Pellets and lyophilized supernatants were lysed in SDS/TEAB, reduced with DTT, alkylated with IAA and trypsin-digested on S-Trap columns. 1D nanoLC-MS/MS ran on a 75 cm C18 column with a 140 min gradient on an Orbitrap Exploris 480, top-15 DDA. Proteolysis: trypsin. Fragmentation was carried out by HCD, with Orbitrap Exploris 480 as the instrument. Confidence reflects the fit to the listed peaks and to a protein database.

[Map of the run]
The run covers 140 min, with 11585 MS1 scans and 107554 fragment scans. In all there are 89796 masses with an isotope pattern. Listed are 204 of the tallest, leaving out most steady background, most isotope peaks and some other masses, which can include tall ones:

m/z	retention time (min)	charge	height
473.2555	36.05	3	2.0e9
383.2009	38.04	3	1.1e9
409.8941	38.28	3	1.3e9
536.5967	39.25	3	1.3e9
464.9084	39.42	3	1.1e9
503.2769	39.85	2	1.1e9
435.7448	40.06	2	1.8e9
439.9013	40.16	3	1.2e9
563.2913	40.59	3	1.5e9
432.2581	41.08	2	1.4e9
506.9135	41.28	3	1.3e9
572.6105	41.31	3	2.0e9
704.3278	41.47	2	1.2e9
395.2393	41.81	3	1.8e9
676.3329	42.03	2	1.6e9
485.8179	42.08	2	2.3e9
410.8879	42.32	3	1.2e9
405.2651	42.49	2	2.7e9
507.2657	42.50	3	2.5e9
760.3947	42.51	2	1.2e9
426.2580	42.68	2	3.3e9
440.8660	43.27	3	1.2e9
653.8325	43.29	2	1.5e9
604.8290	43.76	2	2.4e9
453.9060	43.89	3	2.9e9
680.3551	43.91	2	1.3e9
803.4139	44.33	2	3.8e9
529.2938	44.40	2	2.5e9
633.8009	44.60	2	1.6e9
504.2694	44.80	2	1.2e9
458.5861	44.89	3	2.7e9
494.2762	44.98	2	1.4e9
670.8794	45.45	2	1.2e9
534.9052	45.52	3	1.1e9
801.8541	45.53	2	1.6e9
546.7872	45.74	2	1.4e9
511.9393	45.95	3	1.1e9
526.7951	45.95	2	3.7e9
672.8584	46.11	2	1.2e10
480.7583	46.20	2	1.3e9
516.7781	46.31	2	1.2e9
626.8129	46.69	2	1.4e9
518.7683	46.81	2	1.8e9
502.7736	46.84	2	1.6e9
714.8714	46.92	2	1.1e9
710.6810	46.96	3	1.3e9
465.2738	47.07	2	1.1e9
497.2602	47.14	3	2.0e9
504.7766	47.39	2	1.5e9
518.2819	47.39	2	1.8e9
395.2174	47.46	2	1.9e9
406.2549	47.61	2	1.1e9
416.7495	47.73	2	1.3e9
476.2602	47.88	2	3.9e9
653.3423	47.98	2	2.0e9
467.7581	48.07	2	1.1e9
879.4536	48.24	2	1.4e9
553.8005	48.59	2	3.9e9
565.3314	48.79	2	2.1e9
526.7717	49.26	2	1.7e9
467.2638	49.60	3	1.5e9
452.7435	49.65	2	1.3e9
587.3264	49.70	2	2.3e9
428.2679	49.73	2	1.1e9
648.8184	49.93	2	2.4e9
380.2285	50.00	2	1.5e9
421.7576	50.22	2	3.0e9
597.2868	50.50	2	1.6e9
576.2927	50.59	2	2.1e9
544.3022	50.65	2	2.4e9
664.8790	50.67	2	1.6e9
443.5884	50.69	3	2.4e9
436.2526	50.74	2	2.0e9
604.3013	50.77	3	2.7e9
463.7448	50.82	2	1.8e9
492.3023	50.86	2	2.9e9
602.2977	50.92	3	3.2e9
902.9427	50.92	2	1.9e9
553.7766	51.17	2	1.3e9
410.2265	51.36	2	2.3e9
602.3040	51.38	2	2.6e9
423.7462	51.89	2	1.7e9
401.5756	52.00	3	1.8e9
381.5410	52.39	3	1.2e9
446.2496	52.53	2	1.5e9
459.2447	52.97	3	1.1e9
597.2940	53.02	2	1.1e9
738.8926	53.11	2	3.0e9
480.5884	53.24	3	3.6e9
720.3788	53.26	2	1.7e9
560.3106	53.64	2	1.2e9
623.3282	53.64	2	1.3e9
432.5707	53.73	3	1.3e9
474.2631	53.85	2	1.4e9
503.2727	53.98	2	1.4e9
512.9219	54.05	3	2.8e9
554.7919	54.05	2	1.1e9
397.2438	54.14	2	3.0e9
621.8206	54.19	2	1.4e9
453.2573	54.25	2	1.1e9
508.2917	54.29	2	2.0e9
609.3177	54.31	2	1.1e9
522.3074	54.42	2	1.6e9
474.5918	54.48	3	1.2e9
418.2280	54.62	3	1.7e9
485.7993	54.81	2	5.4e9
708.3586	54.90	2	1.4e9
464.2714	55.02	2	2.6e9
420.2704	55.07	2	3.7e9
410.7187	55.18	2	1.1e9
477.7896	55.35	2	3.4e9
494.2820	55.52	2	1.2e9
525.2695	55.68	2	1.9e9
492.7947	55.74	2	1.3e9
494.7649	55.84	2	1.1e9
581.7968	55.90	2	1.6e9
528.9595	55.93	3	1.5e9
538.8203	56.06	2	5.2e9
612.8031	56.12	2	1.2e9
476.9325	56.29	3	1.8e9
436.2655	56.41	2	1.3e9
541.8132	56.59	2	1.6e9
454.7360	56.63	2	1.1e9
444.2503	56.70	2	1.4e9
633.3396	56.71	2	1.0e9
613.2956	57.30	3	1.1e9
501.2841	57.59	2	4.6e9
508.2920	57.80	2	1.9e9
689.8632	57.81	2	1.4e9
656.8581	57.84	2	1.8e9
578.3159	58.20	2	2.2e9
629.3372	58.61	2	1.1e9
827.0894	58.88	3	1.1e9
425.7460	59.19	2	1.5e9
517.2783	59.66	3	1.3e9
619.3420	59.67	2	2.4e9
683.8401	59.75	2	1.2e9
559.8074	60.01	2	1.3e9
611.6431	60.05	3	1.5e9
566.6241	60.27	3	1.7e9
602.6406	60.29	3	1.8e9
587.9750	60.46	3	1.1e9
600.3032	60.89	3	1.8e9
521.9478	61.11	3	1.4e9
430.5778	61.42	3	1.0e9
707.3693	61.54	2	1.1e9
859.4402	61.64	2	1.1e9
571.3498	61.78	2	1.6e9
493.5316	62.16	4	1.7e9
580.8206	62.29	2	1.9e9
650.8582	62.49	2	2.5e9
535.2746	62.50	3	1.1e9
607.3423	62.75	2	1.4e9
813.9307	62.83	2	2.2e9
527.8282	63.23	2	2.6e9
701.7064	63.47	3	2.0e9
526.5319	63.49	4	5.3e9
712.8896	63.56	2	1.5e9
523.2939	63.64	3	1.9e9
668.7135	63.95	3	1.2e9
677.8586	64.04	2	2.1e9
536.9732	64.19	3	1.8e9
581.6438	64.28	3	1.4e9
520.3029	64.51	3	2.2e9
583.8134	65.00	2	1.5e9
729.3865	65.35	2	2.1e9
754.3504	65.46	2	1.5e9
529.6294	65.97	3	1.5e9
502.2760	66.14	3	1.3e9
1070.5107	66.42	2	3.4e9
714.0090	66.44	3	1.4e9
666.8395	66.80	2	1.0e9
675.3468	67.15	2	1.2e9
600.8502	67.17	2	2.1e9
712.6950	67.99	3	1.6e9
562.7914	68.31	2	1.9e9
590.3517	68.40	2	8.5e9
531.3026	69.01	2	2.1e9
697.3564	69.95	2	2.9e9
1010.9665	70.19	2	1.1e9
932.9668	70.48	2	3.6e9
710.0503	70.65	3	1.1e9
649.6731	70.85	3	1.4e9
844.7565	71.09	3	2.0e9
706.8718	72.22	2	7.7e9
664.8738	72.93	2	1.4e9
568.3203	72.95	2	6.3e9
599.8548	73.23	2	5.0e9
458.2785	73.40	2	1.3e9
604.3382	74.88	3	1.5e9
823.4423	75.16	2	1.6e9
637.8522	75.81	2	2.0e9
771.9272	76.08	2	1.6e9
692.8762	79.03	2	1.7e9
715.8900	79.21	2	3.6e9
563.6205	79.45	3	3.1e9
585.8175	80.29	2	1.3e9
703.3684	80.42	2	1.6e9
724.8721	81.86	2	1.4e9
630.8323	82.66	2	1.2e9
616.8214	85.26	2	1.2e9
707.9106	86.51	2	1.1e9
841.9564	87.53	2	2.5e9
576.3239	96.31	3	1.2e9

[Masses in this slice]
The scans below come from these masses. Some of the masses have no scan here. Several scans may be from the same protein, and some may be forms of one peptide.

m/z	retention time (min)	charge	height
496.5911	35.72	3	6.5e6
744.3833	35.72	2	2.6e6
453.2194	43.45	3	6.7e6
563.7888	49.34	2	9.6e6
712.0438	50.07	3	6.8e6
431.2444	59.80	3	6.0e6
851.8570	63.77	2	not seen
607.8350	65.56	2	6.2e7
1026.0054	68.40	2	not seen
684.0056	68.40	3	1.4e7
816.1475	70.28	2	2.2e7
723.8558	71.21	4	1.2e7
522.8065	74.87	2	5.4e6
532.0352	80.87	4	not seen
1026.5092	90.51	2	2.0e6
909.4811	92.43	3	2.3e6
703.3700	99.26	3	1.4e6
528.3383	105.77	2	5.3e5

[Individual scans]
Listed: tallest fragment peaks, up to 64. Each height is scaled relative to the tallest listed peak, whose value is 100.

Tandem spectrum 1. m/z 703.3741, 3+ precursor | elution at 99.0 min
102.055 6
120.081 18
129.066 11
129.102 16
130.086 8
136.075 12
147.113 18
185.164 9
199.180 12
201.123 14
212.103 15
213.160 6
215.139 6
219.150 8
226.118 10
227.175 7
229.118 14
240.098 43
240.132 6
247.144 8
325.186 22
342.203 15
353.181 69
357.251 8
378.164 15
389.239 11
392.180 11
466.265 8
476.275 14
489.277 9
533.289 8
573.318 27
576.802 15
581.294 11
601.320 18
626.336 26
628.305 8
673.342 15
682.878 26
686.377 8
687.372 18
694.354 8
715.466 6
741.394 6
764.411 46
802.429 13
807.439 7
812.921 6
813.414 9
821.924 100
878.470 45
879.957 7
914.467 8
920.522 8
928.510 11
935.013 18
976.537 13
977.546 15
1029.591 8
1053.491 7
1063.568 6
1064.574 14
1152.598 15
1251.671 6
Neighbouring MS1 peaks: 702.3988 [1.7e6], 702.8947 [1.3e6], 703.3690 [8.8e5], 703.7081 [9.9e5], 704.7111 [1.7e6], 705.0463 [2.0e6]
Assignment: [-17.0265]-QQLLDYIVSHAQKPDLEK
Estimated confidence: very high, 99%
Protein: site-specific DNA-methyltransferase (adenine-specific) (DW075_01165, A0A415G1J1, Bacteroides xylanisolvens)
Explained peaks: 147.11: y1, 389.24: y3, 601.32: y5, 928.51: y8, 533.29: y9 2+, 1152.60: y10, 576.80: y10 2+, 1251.67: y11, 626.34: y11 2+, 682.88: y12 2+, 764.41: y13 2+, 821.92: y14 2+, 878.47: y15 2+, 935.01: y16 2+, 240.10: b2, 353.18: b3, 466.27: b4, 581.29: b5, 129.10: y1-H2O, 130.09: y1-NH3, 812.92: y14-H2O 2+, 813.41: y14-NH3 2+, 212.10: a2, 325.19: a3, 185.16: int IV-CO, 199.18: int LL-CO, 201.12: int LD-CO, 213.16: int IV, 227.18: int LL, 229.12: int LD, 342.20: int LLD, 392.18: int LDY, 102.06: immonium E, 136.08: immonium Y

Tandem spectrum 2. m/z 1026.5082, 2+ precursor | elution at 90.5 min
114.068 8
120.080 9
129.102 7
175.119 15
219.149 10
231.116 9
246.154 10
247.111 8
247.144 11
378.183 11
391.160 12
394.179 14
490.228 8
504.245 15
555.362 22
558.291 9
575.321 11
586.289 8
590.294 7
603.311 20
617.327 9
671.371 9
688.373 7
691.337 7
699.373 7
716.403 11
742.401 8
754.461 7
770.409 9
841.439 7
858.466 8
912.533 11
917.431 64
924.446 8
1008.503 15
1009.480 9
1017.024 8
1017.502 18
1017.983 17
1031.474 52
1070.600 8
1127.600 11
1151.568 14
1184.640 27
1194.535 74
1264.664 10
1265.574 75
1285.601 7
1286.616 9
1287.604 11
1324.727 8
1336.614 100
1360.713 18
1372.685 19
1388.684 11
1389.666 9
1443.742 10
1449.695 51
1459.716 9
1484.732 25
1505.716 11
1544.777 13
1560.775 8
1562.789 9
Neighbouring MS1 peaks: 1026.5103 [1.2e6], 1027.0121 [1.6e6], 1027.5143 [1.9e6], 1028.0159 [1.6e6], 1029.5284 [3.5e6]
Assignment: VFENLLAAYNPETQESAR
Estimated confidence: very high, 99%
Protein: site-specific DNA-methyltransferase (adenine-specific) (DW075_01165, A0A415G1J1, Bacteroides xylanisolvens)
Explained peaks: 175.12: y1, 246.15: y2, 590.29: y5, 691.34: y6, 917.43: y8, 1031.47: y9, 1194.54: y10, 1265.57: y11, 1336.61: y12, 1449.70: y13, 1562.79: y14, 247.14: b2, 490.23: b4, 603.31: b5, 716.40: b6, 858.47: b8, 1544.78: y14-H2O, 586.29: b5-NH3, 699.37: b6-NH3, 770.41: b7-NH3, 841.44: b8-NH3, 219.15: a2, 575.32: a5, 1017.50: precursor-H2O 2+, 1017.98: precursor-NH3 2+, 391.16: int FEN, 504.25: int FENL, 120.08: immonium F

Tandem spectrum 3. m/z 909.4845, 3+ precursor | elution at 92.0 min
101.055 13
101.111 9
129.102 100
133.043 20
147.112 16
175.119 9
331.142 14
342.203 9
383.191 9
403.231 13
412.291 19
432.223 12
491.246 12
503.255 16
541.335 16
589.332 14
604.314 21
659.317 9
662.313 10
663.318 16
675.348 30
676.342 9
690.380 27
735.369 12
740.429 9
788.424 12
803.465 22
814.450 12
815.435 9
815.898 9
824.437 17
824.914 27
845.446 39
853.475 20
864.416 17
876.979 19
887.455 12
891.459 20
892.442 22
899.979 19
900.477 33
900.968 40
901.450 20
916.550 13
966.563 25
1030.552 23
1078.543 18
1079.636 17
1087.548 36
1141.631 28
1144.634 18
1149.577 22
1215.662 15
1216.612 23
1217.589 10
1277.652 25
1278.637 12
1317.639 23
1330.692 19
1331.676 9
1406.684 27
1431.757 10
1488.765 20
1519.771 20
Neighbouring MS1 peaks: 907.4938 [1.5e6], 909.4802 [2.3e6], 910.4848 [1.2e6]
Assignment: ASLKPGDIALLGC[+57.0215]LTEGGQGLATANNGK
Estimated confidence: high, 90%
Protein: site-specific DNA-methyltransferase (adenine-specific) (DW075_01165, A0A415G1J1, Bacteroides xylanisolvens)
Explained peaks: 147.11: y1, 432.22: y4, 503.26: y5, 604.31: y6, 675.35: y7, 788.42: y8, 845.45: y9, 1087.55: y12, 1317.64: y14, 659.32: y14 2+, 853.48: b9, 966.56: b10, 1079.64: b11, 129.10: y1-H2O, 1078.54: y22-NH3 2+, 383.19: int PGDI, 133.04: immonium C(cam)
Probably co-isolated: GIC[+57.0215]GTDANNLLTSVVER/2 at m/z 909.95, with 175.12: y1, 331.14: b3, 403.23: y3, 589.33: y5, 690.38: y6, 803.47: y7, 916.55: y8, 1144.63: y10, 1215.66: y11, 1330.69: y12, 1488.77: y14

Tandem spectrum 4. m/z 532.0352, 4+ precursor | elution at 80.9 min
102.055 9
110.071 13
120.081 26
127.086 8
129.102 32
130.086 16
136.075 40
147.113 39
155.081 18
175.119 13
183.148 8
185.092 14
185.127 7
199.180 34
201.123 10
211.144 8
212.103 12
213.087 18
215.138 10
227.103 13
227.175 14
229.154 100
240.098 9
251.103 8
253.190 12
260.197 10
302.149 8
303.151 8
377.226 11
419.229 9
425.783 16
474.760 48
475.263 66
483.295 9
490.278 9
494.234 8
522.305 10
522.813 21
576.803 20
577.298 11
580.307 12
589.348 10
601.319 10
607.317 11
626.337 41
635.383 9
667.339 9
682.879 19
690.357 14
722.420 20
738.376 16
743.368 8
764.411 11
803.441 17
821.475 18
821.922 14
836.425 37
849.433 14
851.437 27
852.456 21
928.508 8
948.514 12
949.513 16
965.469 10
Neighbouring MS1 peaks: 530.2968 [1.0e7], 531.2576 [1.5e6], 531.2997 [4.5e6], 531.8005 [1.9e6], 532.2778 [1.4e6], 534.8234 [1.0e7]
Compared with scan 1, the neutral mass is about 17.01 Da heavier. The peaks in common include that scan's y1, y5, y8, y10 2+, y11 2+, y12 2+, y13 2+ and y14 2+.
Assignment: QQLLDYIVSHAQKPDLEK
Estimated confidence: high, 90%
Protein: site-specific DNA-methyltransferase (adenine-specific) (DW075_01165, A0A415G1J1, Bacteroides xylanisolvens)
Explained peaks: 147.11: y1, 601.32: y5, 928.51: y8, 576.80: y10 2+, 626.34: y11 2+, 682.88: y12 2+, 764.41: y13 2+, 821.92: y14 2+, 483.30: b4, 129.10: y1-H2O, 130.09: y1-NH3, 240.10: b2-NH3, 580.31: b5-H2O, 743.37: b6-H2O, 102.06: immonium E, 110.07: immonium H, 136.08: immonium Y

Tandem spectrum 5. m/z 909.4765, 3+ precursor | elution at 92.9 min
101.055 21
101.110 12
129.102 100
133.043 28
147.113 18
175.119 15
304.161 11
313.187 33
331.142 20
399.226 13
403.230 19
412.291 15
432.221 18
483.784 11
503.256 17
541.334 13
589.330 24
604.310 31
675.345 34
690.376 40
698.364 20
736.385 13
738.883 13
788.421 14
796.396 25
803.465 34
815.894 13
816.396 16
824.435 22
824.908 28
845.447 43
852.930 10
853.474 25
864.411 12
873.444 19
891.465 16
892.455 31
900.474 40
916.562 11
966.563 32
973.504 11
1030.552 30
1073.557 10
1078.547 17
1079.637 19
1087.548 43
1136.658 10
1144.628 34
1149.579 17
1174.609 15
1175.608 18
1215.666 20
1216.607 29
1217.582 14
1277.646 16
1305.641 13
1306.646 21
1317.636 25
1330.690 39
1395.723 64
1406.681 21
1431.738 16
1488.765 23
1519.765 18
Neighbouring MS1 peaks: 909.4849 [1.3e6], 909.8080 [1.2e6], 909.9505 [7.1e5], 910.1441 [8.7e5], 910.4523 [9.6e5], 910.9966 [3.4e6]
The same precursor as scan 3. The peaks in common include that scan's y4, y5, y6, y7, y8, y9, y12 and y14.
Assignment: ASLKPGDIALLGC[+57.0215]LTEGGQGLATANNGK
Estimated confidence: very high, 99%
Protein: site-specific DNA-methyltransferase (adenine-specific) (DW075_01165, A0A415G1J1, Bacteroides xylanisolvens)
Explained peaks: 147.11: y1, 432.22: y4, 503.26: y5, 604.31: y6, 675.35: y7, 788.42: y8, 845.45: y9, 973.50: y10, 1087.55: y12, 1216.61: y13, 1317.64: y14, 853.47: b9, 966.56: b10, 483.78: b10 2+, 1079.64: b11, 1136.66: b12, 129.10: y1-H2O, 1078.55: y22-NH3 2+, 331.14: int LGC[+57.0215], 133.04: immonium C(cam)
Probably co-isolated: GLKLEQATIEMLGTADK/2 at m/z 909.48, with 412.29: b4, 541.33: b5, 864.41: y8, 1149.58: y11, 1277.65: y12, 1406.68: y13, 1519.77: y14

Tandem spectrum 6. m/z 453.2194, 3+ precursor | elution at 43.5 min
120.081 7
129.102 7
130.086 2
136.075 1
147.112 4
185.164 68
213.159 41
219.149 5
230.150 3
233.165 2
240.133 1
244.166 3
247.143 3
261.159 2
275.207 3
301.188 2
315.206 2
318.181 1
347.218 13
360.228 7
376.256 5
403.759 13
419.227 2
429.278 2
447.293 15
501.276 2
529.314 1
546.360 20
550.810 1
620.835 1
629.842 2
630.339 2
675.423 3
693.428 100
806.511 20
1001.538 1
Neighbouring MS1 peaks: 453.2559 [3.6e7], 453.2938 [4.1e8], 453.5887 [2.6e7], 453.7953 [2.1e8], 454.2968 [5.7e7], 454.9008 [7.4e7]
Assignment: no reliable match
Seems to contain ions of: VLFVATKK/2 at m/z 453.29, with 147.11: y1, 213.16: b2, 275.21: y2, 360.23: b3, 376.26: y3, 447.29: y4, 546.36: y5, 693.43: y6, 806.51: y7

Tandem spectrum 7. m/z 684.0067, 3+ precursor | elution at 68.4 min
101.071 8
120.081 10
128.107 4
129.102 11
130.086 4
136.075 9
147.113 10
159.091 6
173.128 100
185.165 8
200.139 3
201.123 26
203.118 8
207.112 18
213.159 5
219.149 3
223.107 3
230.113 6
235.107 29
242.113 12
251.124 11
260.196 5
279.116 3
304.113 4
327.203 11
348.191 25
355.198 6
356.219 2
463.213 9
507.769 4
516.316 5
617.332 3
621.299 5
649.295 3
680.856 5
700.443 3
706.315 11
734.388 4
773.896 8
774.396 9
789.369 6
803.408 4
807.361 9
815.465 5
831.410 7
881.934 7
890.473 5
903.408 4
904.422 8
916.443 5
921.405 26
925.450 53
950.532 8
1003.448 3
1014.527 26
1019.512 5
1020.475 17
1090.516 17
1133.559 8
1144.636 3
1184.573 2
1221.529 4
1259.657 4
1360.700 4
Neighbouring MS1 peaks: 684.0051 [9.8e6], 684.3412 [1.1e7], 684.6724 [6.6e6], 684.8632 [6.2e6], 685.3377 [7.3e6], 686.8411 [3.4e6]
Assignment: TVSTDWTDSNKDAIANALK
Estimated confidence: very high, 99%
Protein: site-specific DNA-methyltransferase (adenine-specific) (DW075_01165, A0A415G1J1, Bacteroides xylanisolvens)
Explained peaks: 147.11: y1, 260.20: y2, 516.32: y5, 815.47: y8, 1144.64: y11, 1259.66: y12, 1360.70: y13, 680.86: y13 2+, 773.90: y14 2+, 831.41: y15 2+, 881.93: y16 2+, 925.45: y17 2+, 201.12: b2, 129.10: y1-H2O, 130.09: y1-NH3, 916.44: y17-H2O 2+, 173.13: a2, 304.11: int STD, 159.09: immonium W, 774.40: y14 2+ isotope

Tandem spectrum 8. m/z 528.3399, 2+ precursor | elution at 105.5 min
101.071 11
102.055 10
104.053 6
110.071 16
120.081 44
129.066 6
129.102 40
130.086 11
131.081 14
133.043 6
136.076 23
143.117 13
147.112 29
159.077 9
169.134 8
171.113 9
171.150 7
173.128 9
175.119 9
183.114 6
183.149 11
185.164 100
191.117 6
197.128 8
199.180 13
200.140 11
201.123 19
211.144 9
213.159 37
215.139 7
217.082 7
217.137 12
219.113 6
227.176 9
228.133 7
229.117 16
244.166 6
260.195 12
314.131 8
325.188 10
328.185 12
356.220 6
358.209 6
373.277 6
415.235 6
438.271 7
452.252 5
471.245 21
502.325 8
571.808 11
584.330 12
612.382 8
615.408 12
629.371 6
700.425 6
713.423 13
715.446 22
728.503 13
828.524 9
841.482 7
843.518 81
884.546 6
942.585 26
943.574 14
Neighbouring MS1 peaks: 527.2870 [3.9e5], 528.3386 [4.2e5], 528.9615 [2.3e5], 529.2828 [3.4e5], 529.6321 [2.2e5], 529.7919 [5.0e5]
Assignment: IVDIIELLK
Estimated confidence: very high, 99%
Protein: site-specific DNA-methyltransferase (adenine-specific) (DW075_01165, A0A415G1J1, Bacteroides xylanisolvens)
Explained peaks: 147.11: y1, 260.20: y2, 373.28: y3, 502.33: y4, 615.41: y5, 728.50: y6, 843.52: y7, 942.59: y8, 213.16: b2, 328.19: b3, 129.10: y1-H2O, 130.09: y1-NH3, 185.16: a2, 356.22: int IIE, 471.25: int DIIE, 102.06: immonium E

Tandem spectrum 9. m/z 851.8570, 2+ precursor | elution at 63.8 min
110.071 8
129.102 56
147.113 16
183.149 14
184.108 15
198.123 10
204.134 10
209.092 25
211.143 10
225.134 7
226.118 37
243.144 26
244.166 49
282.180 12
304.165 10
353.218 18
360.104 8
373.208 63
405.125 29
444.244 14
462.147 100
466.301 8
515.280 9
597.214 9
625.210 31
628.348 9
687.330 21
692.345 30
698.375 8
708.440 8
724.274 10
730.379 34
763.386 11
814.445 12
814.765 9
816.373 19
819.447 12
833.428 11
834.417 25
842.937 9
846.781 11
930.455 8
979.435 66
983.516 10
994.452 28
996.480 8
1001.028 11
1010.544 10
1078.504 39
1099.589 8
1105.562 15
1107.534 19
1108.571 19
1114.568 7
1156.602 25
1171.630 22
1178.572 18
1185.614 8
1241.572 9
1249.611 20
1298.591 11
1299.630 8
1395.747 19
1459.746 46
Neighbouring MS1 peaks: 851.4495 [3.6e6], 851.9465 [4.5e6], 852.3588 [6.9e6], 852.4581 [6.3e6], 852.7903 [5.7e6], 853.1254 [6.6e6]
Assignment: unknown
Seems to contain ions of: NKPIAAIC[+57.0215]AAPM[+15.9949]MLGK/2 at m/z 851.44, with 147.11: y1, 204.13: y2, 243.14: b2, 692.35: y6, 708.44: b7, 763.39: y7, 834.42: y8, 994.45: y9, 1010.54: b10, 1107.53: y10, 1178.57: y11, 1249.61: y12, 1459.75: y14

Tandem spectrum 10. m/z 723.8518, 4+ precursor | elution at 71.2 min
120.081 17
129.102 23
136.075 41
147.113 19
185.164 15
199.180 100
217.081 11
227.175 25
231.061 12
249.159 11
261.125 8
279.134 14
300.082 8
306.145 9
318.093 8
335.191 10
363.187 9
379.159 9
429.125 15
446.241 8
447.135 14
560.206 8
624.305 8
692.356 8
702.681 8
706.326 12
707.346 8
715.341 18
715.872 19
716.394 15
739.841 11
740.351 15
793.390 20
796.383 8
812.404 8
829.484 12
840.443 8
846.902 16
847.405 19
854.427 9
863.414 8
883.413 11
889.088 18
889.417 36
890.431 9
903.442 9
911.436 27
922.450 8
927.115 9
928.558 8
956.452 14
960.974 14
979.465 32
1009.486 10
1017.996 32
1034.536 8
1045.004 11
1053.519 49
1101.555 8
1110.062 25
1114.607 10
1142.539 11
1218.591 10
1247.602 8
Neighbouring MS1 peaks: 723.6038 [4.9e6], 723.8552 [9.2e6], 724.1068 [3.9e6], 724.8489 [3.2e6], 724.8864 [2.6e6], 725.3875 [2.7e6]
Assignment: IIDDSELANVDELTKDEKENGIDTSK isolated at M+1
Estimated confidence: high, 90%
Protein: site-specific DNA-methyltransferase (adenine-specific) (DW075_01165, A0A415G1J1, Bacteroides xylanisolvens)
Explained peaks: 147.11: y1, 335.19: y3, 863.41: y8, 911.44: y16 2+, 960.97: y17 2+, 1018.00: y18 2+, 1053.52: y19 2+, 702.68: y19 3+, 1110.06: y20 2+, 812.40: y22 3+, 889.09: y24 3+, 227.18: b2, 129.10: y1-H2O, 1009.49: y18-NH3 2+, 1045.00: y19-NH3 2+, 1101.56: y20-NH3 2+, 199.18: a2, 300.08: int DDS-H2O, 318.09: int DDS, 447.14: int DDSE, 889.42: y24 3+ isotope

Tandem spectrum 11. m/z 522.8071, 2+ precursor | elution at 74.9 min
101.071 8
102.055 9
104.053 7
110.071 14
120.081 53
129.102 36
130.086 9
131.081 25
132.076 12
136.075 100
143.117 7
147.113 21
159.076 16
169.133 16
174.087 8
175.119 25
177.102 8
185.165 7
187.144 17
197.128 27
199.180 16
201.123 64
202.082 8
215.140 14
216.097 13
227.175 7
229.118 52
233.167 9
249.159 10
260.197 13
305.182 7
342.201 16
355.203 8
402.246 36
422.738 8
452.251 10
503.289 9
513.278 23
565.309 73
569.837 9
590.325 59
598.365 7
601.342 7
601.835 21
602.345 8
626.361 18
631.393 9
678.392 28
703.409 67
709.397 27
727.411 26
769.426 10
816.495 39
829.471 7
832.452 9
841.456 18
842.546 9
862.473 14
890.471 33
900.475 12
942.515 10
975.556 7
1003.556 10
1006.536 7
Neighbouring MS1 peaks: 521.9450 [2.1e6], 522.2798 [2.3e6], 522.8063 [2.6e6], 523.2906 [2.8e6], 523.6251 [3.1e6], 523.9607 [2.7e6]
Assignment: DLLLSNTIR
Estimated confidence: very high, 98%
Protein: site-specific DNA-methyltransferase (adenine-specific) (DW075_01165, A0A415G1J1, Bacteroides xylanisolvens)
Explained peaks: 175.12: y1, 503.29: y4, 590.33: y5, 703.41: y6, 816.50: y7, 229.12: b2, 342.20: b3, 201.12: a2
Probably co-isolated: RGEVALTYIYGIGR/3 at m/z 523.29, with 402.25: y4, 513.28: b5, 565.31: y5, 626.36: b6, 678.39: y6, 727.41: b7, 841.46: y7, 890.47: b8, 1003.56: b9

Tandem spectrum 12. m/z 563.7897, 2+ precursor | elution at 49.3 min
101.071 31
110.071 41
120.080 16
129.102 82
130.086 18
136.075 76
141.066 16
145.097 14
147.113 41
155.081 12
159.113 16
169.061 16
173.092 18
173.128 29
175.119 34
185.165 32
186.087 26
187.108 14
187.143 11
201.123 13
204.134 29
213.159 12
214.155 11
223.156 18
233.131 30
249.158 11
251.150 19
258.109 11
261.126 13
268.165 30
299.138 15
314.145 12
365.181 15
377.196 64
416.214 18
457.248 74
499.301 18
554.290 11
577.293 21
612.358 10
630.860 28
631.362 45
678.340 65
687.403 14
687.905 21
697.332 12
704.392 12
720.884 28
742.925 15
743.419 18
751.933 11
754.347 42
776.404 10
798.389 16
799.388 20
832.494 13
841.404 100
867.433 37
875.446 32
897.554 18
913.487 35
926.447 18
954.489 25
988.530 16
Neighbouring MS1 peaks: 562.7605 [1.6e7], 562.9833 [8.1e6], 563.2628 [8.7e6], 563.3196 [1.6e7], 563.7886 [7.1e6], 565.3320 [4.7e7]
Assignment: ATIYTSDSLR
Estimated confidence: very high, 99%
Protein: site-specific DNA-methyltransferase (adenine-specific) (DW075_01165, A0A415G1J1, Bacteroides xylanisolvens)
Explained peaks: 175.12: y1, 577.29: y5, 678.34: y6, 841.40: y7, 954.49: y8, 173.09: b2, 155.08: b2-H2O, 268.17: b3-H2O, 145.10: a2, 136.08: immonium Y

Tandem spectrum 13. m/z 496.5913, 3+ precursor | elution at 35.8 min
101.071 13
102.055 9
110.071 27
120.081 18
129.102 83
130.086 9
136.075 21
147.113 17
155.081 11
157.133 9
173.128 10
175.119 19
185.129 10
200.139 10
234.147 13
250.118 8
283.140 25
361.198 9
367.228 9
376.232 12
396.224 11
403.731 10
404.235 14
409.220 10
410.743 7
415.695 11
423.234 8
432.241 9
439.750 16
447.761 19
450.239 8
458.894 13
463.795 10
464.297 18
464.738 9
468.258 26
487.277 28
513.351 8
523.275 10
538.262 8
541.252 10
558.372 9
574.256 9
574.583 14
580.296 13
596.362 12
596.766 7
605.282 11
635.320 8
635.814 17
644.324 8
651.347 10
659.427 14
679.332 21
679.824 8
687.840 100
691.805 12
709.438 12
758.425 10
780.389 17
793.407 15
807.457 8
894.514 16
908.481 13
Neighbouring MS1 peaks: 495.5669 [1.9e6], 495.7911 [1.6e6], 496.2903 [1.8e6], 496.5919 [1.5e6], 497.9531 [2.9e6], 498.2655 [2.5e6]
Assignment: ISQNHKELEAYR
Estimated confidence: very high, 99%
Protein: site-specific DNA-methyltransferase (adenine-specific) (DW075_01165, A0A415G1J1, Bacteroides xylanisolvens)
Explained peaks: 175.12: y1, 409.22: y3, 538.26: y4, 651.35: y5, 780.39: y6, 908.48: y7, 523.28: y8 2+, 580.30: y9 2+, 644.32: y10 2+, 687.84: y11 2+, 458.89: y11 3+, 635.32: y10-H2O 2+, 635.81: y10-NH3 2+, 679.33: y11-NH3 2+, 173.13: a2, 101.07: immonium Q, 102.06: immonium E, 110.07: immonium H, 136.08: immonium Y

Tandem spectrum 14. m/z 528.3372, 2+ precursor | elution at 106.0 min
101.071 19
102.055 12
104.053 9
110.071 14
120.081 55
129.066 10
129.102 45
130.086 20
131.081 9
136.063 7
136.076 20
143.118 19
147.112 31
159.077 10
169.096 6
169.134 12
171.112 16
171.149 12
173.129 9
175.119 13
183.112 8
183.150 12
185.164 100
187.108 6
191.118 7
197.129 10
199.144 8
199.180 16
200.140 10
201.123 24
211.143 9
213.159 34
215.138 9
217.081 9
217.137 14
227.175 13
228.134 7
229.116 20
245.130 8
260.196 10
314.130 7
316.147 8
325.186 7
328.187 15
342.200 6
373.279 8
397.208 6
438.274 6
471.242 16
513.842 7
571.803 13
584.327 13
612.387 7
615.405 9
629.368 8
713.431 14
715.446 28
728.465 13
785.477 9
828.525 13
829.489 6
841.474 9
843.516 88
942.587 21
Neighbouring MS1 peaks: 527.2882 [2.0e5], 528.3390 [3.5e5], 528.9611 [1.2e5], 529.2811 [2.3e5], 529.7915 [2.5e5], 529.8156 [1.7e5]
The same precursor as scan 8 and at about the same time. The peaks in common include scan 8's b2, b3, y1, y2, y3, y5, y7 and y8.
Assignment: IVDIIELLK
Estimated confidence: very high, 99%
Protein: site-specific DNA-methyltransferase (adenine-specific) (DW075_01165, A0A415G1J1, Bacteroides xylanisolvens)
Explained peaks: 147.11: y1, 260.20: y2, 373.28: y3, 615.41: y5, 843.52: y7, 942.59: y8, 213.16: b2, 328.19: b3, 129.10: y1-H2O, 130.09: y1-NH3, 185.16: a2, 342.20: int DII, 471.24: int DIIE, 102.06: immonium E

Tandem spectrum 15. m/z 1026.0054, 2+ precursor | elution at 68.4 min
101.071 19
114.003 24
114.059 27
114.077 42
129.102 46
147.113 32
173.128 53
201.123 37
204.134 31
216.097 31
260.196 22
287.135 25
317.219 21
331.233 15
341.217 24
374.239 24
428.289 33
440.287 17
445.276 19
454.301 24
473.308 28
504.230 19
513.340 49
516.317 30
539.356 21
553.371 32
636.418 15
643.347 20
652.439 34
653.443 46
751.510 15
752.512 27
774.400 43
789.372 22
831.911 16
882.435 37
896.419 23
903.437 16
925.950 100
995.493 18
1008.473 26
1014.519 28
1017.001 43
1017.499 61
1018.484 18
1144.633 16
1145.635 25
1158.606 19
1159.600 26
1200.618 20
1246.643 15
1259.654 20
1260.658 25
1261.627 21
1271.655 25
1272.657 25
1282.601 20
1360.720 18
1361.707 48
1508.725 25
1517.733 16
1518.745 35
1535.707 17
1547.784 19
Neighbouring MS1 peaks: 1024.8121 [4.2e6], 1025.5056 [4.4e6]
Against scan 7, this peptide measures about 1.00 Da heavier. Shared peaks include that scan's b2, y1, y2 and y5. Moved by the same mass, divided by the ion's charge: that scan's y11 to 1145.64, y12 to 1260.66, y13 to 1361.71, y14 2+ to 774.40, y15 2+ to 831.91.
Assignment: TVSTDWTDSN[+0.9840]KDAIANALK
Estimated confidence: high, 85%
Protein: site-specific DNA-methyltransferase (adenine-specific) (DW075_01165, A0A415G1J1, Bacteroides xylanisolvens)
Explained peaks: 147.11: y1, 260.20: y2, 331.23: y3, 445.28: y4, 516.32: y5, 1145.64: y11, 1260.66: y12, 1361.71: y13, 1547.78: y14, 774.40: y14 2+, 831.91: y15 2+, 882.44: y16 2+, 925.95: y17 2+, 201.12: b2, 504.23: b5, 1535.71: b14, 896.42: b17 2+, 129.10: y1-H2O, 173.13: a2, 1017.00: precursor-H2O 2+, 1017.50: precursor-NH3 2+

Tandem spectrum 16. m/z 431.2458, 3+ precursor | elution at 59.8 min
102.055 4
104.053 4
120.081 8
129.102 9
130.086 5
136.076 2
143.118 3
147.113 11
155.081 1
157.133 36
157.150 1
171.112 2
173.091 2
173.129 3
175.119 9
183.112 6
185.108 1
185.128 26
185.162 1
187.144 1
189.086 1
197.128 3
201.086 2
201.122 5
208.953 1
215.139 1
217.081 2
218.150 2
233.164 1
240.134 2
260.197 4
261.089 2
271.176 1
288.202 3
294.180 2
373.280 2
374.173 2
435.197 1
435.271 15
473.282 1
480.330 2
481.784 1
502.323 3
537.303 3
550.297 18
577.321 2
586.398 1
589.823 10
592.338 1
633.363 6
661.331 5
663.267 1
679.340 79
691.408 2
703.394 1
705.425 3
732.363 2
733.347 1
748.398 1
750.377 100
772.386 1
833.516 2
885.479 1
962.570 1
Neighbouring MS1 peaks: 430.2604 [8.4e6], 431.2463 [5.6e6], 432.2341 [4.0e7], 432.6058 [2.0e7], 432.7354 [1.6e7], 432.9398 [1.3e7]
Assignment: ISEEKLNALFK
Estimated confidence: high, 90%
Protein: site-specific DNA-methyltransferase (adenine-specific) (DW075_01165, A0A415G1J1, Bacteroides xylanisolvens)
Explained peaks: 147.11: y1, 294.18: y2, 592.34: y5, 705.43: y6, 833.52: y7, 962.57: y8, 481.78: y8 2+, 589.82: y10 2+, 201.12: b2, 885.48: b8, 129.10: y1-H2O, 130.09: y1-NH3, 537.30: y9-H2O 2+, 183.11: b2-H2O, 173.13: a2, 102.06: immonium E, 120.08: immonium F
Probably co-isolated: IAEDFLR/2 at m/z 432.23, with 175.12: y1, 185.13: b2, 288.20: y2, 435.27: y3, 550.30: y4, 679.34: y5, 750.38: y6

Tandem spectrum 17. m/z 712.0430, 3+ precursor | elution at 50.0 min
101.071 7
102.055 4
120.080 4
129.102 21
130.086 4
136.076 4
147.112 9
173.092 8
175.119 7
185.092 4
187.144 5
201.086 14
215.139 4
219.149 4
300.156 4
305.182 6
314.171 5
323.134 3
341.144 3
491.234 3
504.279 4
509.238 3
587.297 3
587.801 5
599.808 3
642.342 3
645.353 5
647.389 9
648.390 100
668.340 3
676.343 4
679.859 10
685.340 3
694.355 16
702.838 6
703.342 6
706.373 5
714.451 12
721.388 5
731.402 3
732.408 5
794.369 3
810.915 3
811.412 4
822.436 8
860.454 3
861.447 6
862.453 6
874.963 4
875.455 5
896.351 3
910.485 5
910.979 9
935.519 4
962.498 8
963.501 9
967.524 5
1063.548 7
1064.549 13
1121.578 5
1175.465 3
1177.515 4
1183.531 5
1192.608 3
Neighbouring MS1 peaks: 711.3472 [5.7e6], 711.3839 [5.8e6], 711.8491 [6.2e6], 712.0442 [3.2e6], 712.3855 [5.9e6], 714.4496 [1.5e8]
Assignment: AEIAKEQNKGEITGFEAAVK isolated at M+1
Estimated confidence: high, 95%
Protein: site-specific DNA-methyltransferase (adenine-specific) (DW075_01165, A0A415G1J1, Bacteroides xylanisolvens)
Explained peaks: 147.11: y1, 721.39: y7, 822.44: y8, 935.52: y9, 1064.55: y10, 1121.58: y11, 810.92: y15 2+, 874.96: y16 2+, 910.49: y17 2+, 201.09: b2, 314.17: b3, 642.34: b6, 599.81: b11 2+, 129.10: y1-H2O, 130.09: y1-NH3, 173.09: a2, 300.16: int GEI, 101.07: immonium Q, 102.06: immonium E, 120.08: immonium F, 811.41: y15 2+ isotope, 910.98: y17 2+ isotope

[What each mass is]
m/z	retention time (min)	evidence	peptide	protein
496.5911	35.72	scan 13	ISQNHKELEAYR	site-specific DNA-methyltransferase (adenine-specific) (A0A415G1J1)
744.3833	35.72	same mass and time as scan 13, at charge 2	ISQNHKELEAYR	site-specific DNA-methyltransferase (adenine-specific) (A0A415G1J1)
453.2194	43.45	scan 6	unlabelled	-
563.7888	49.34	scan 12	ATIYTSDSLR	site-specific DNA-methyltransferase (adenine-specific) (A0A415G1J1)
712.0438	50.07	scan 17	AEIAKEQNKGEITGFEAAVK isolated at M+1	site-specific DNA-methyltransferase (adenine-specific) (A0A415G1J1)
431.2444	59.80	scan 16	ISEEKLNALFK	site-specific DNA-methyltransferase (adenine-specific) (A0A415G1J1)
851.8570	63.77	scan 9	unlabelled	-
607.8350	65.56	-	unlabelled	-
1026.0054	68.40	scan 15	TVSTDWTDSN[+0.9840]KDAIANALK	site-specific DNA-methyltransferase (adenine-specific) (A0A415G1J1)
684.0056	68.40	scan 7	TVSTDWTDSNKDAIANALK	site-specific DNA-methyltransferase (adenine-specific) (A0A415G1J1)
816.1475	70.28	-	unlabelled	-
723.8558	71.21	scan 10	IIDDSELANVDELTKDEKENGIDTSK isolated at M+1	site-specific DNA-methyltransferase (adenine-specific) (A0A415G1J1)
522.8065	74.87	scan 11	DLLLSNTIR	site-specific DNA-methyltransferase (adenine-specific) (A0A415G1J1)
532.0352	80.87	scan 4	QQLLDYIVSHAQKPDLEK	site-specific DNA-methyltransferase (adenine-specific) (A0A415G1J1)
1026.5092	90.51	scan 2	VFENLLAAYNPETQESAR	site-specific DNA-methyltransferase (adenine-specific) (A0A415G1J1)
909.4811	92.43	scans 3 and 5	ASLKPGDIALLGC[+57.0215]LTEGGQGLATANNGK	site-specific DNA-methyltransferase (adenine-specific) (A0A415G1J1)
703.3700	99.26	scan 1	[-17.0265]-QQLLDYIVSHAQKPDLEK	site-specific DNA-methyltransferase (adenine-specific) (A0A415G1J1)
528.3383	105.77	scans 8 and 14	IVDIIELLK	site-specific DNA-methyltransferase (adenine-specific) (A0A415G1J1)

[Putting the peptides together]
- Scans 1, 2, 3, 4, 5, 7, 8, 10, 11, 12, 13, 14, 15, 16 and 17: 11 peptides of site-specific DNA-methyltransferase (adenine-specific) (DW075_01165, A0A415G1J1, Bacteroides xylanisolvens). These scans cover residues 2-11, 412-429, 462-472, 475-493, 515-523, 649-666, 732-751, 850-858, 956-995 and 1073-1098 of its 1266 residues.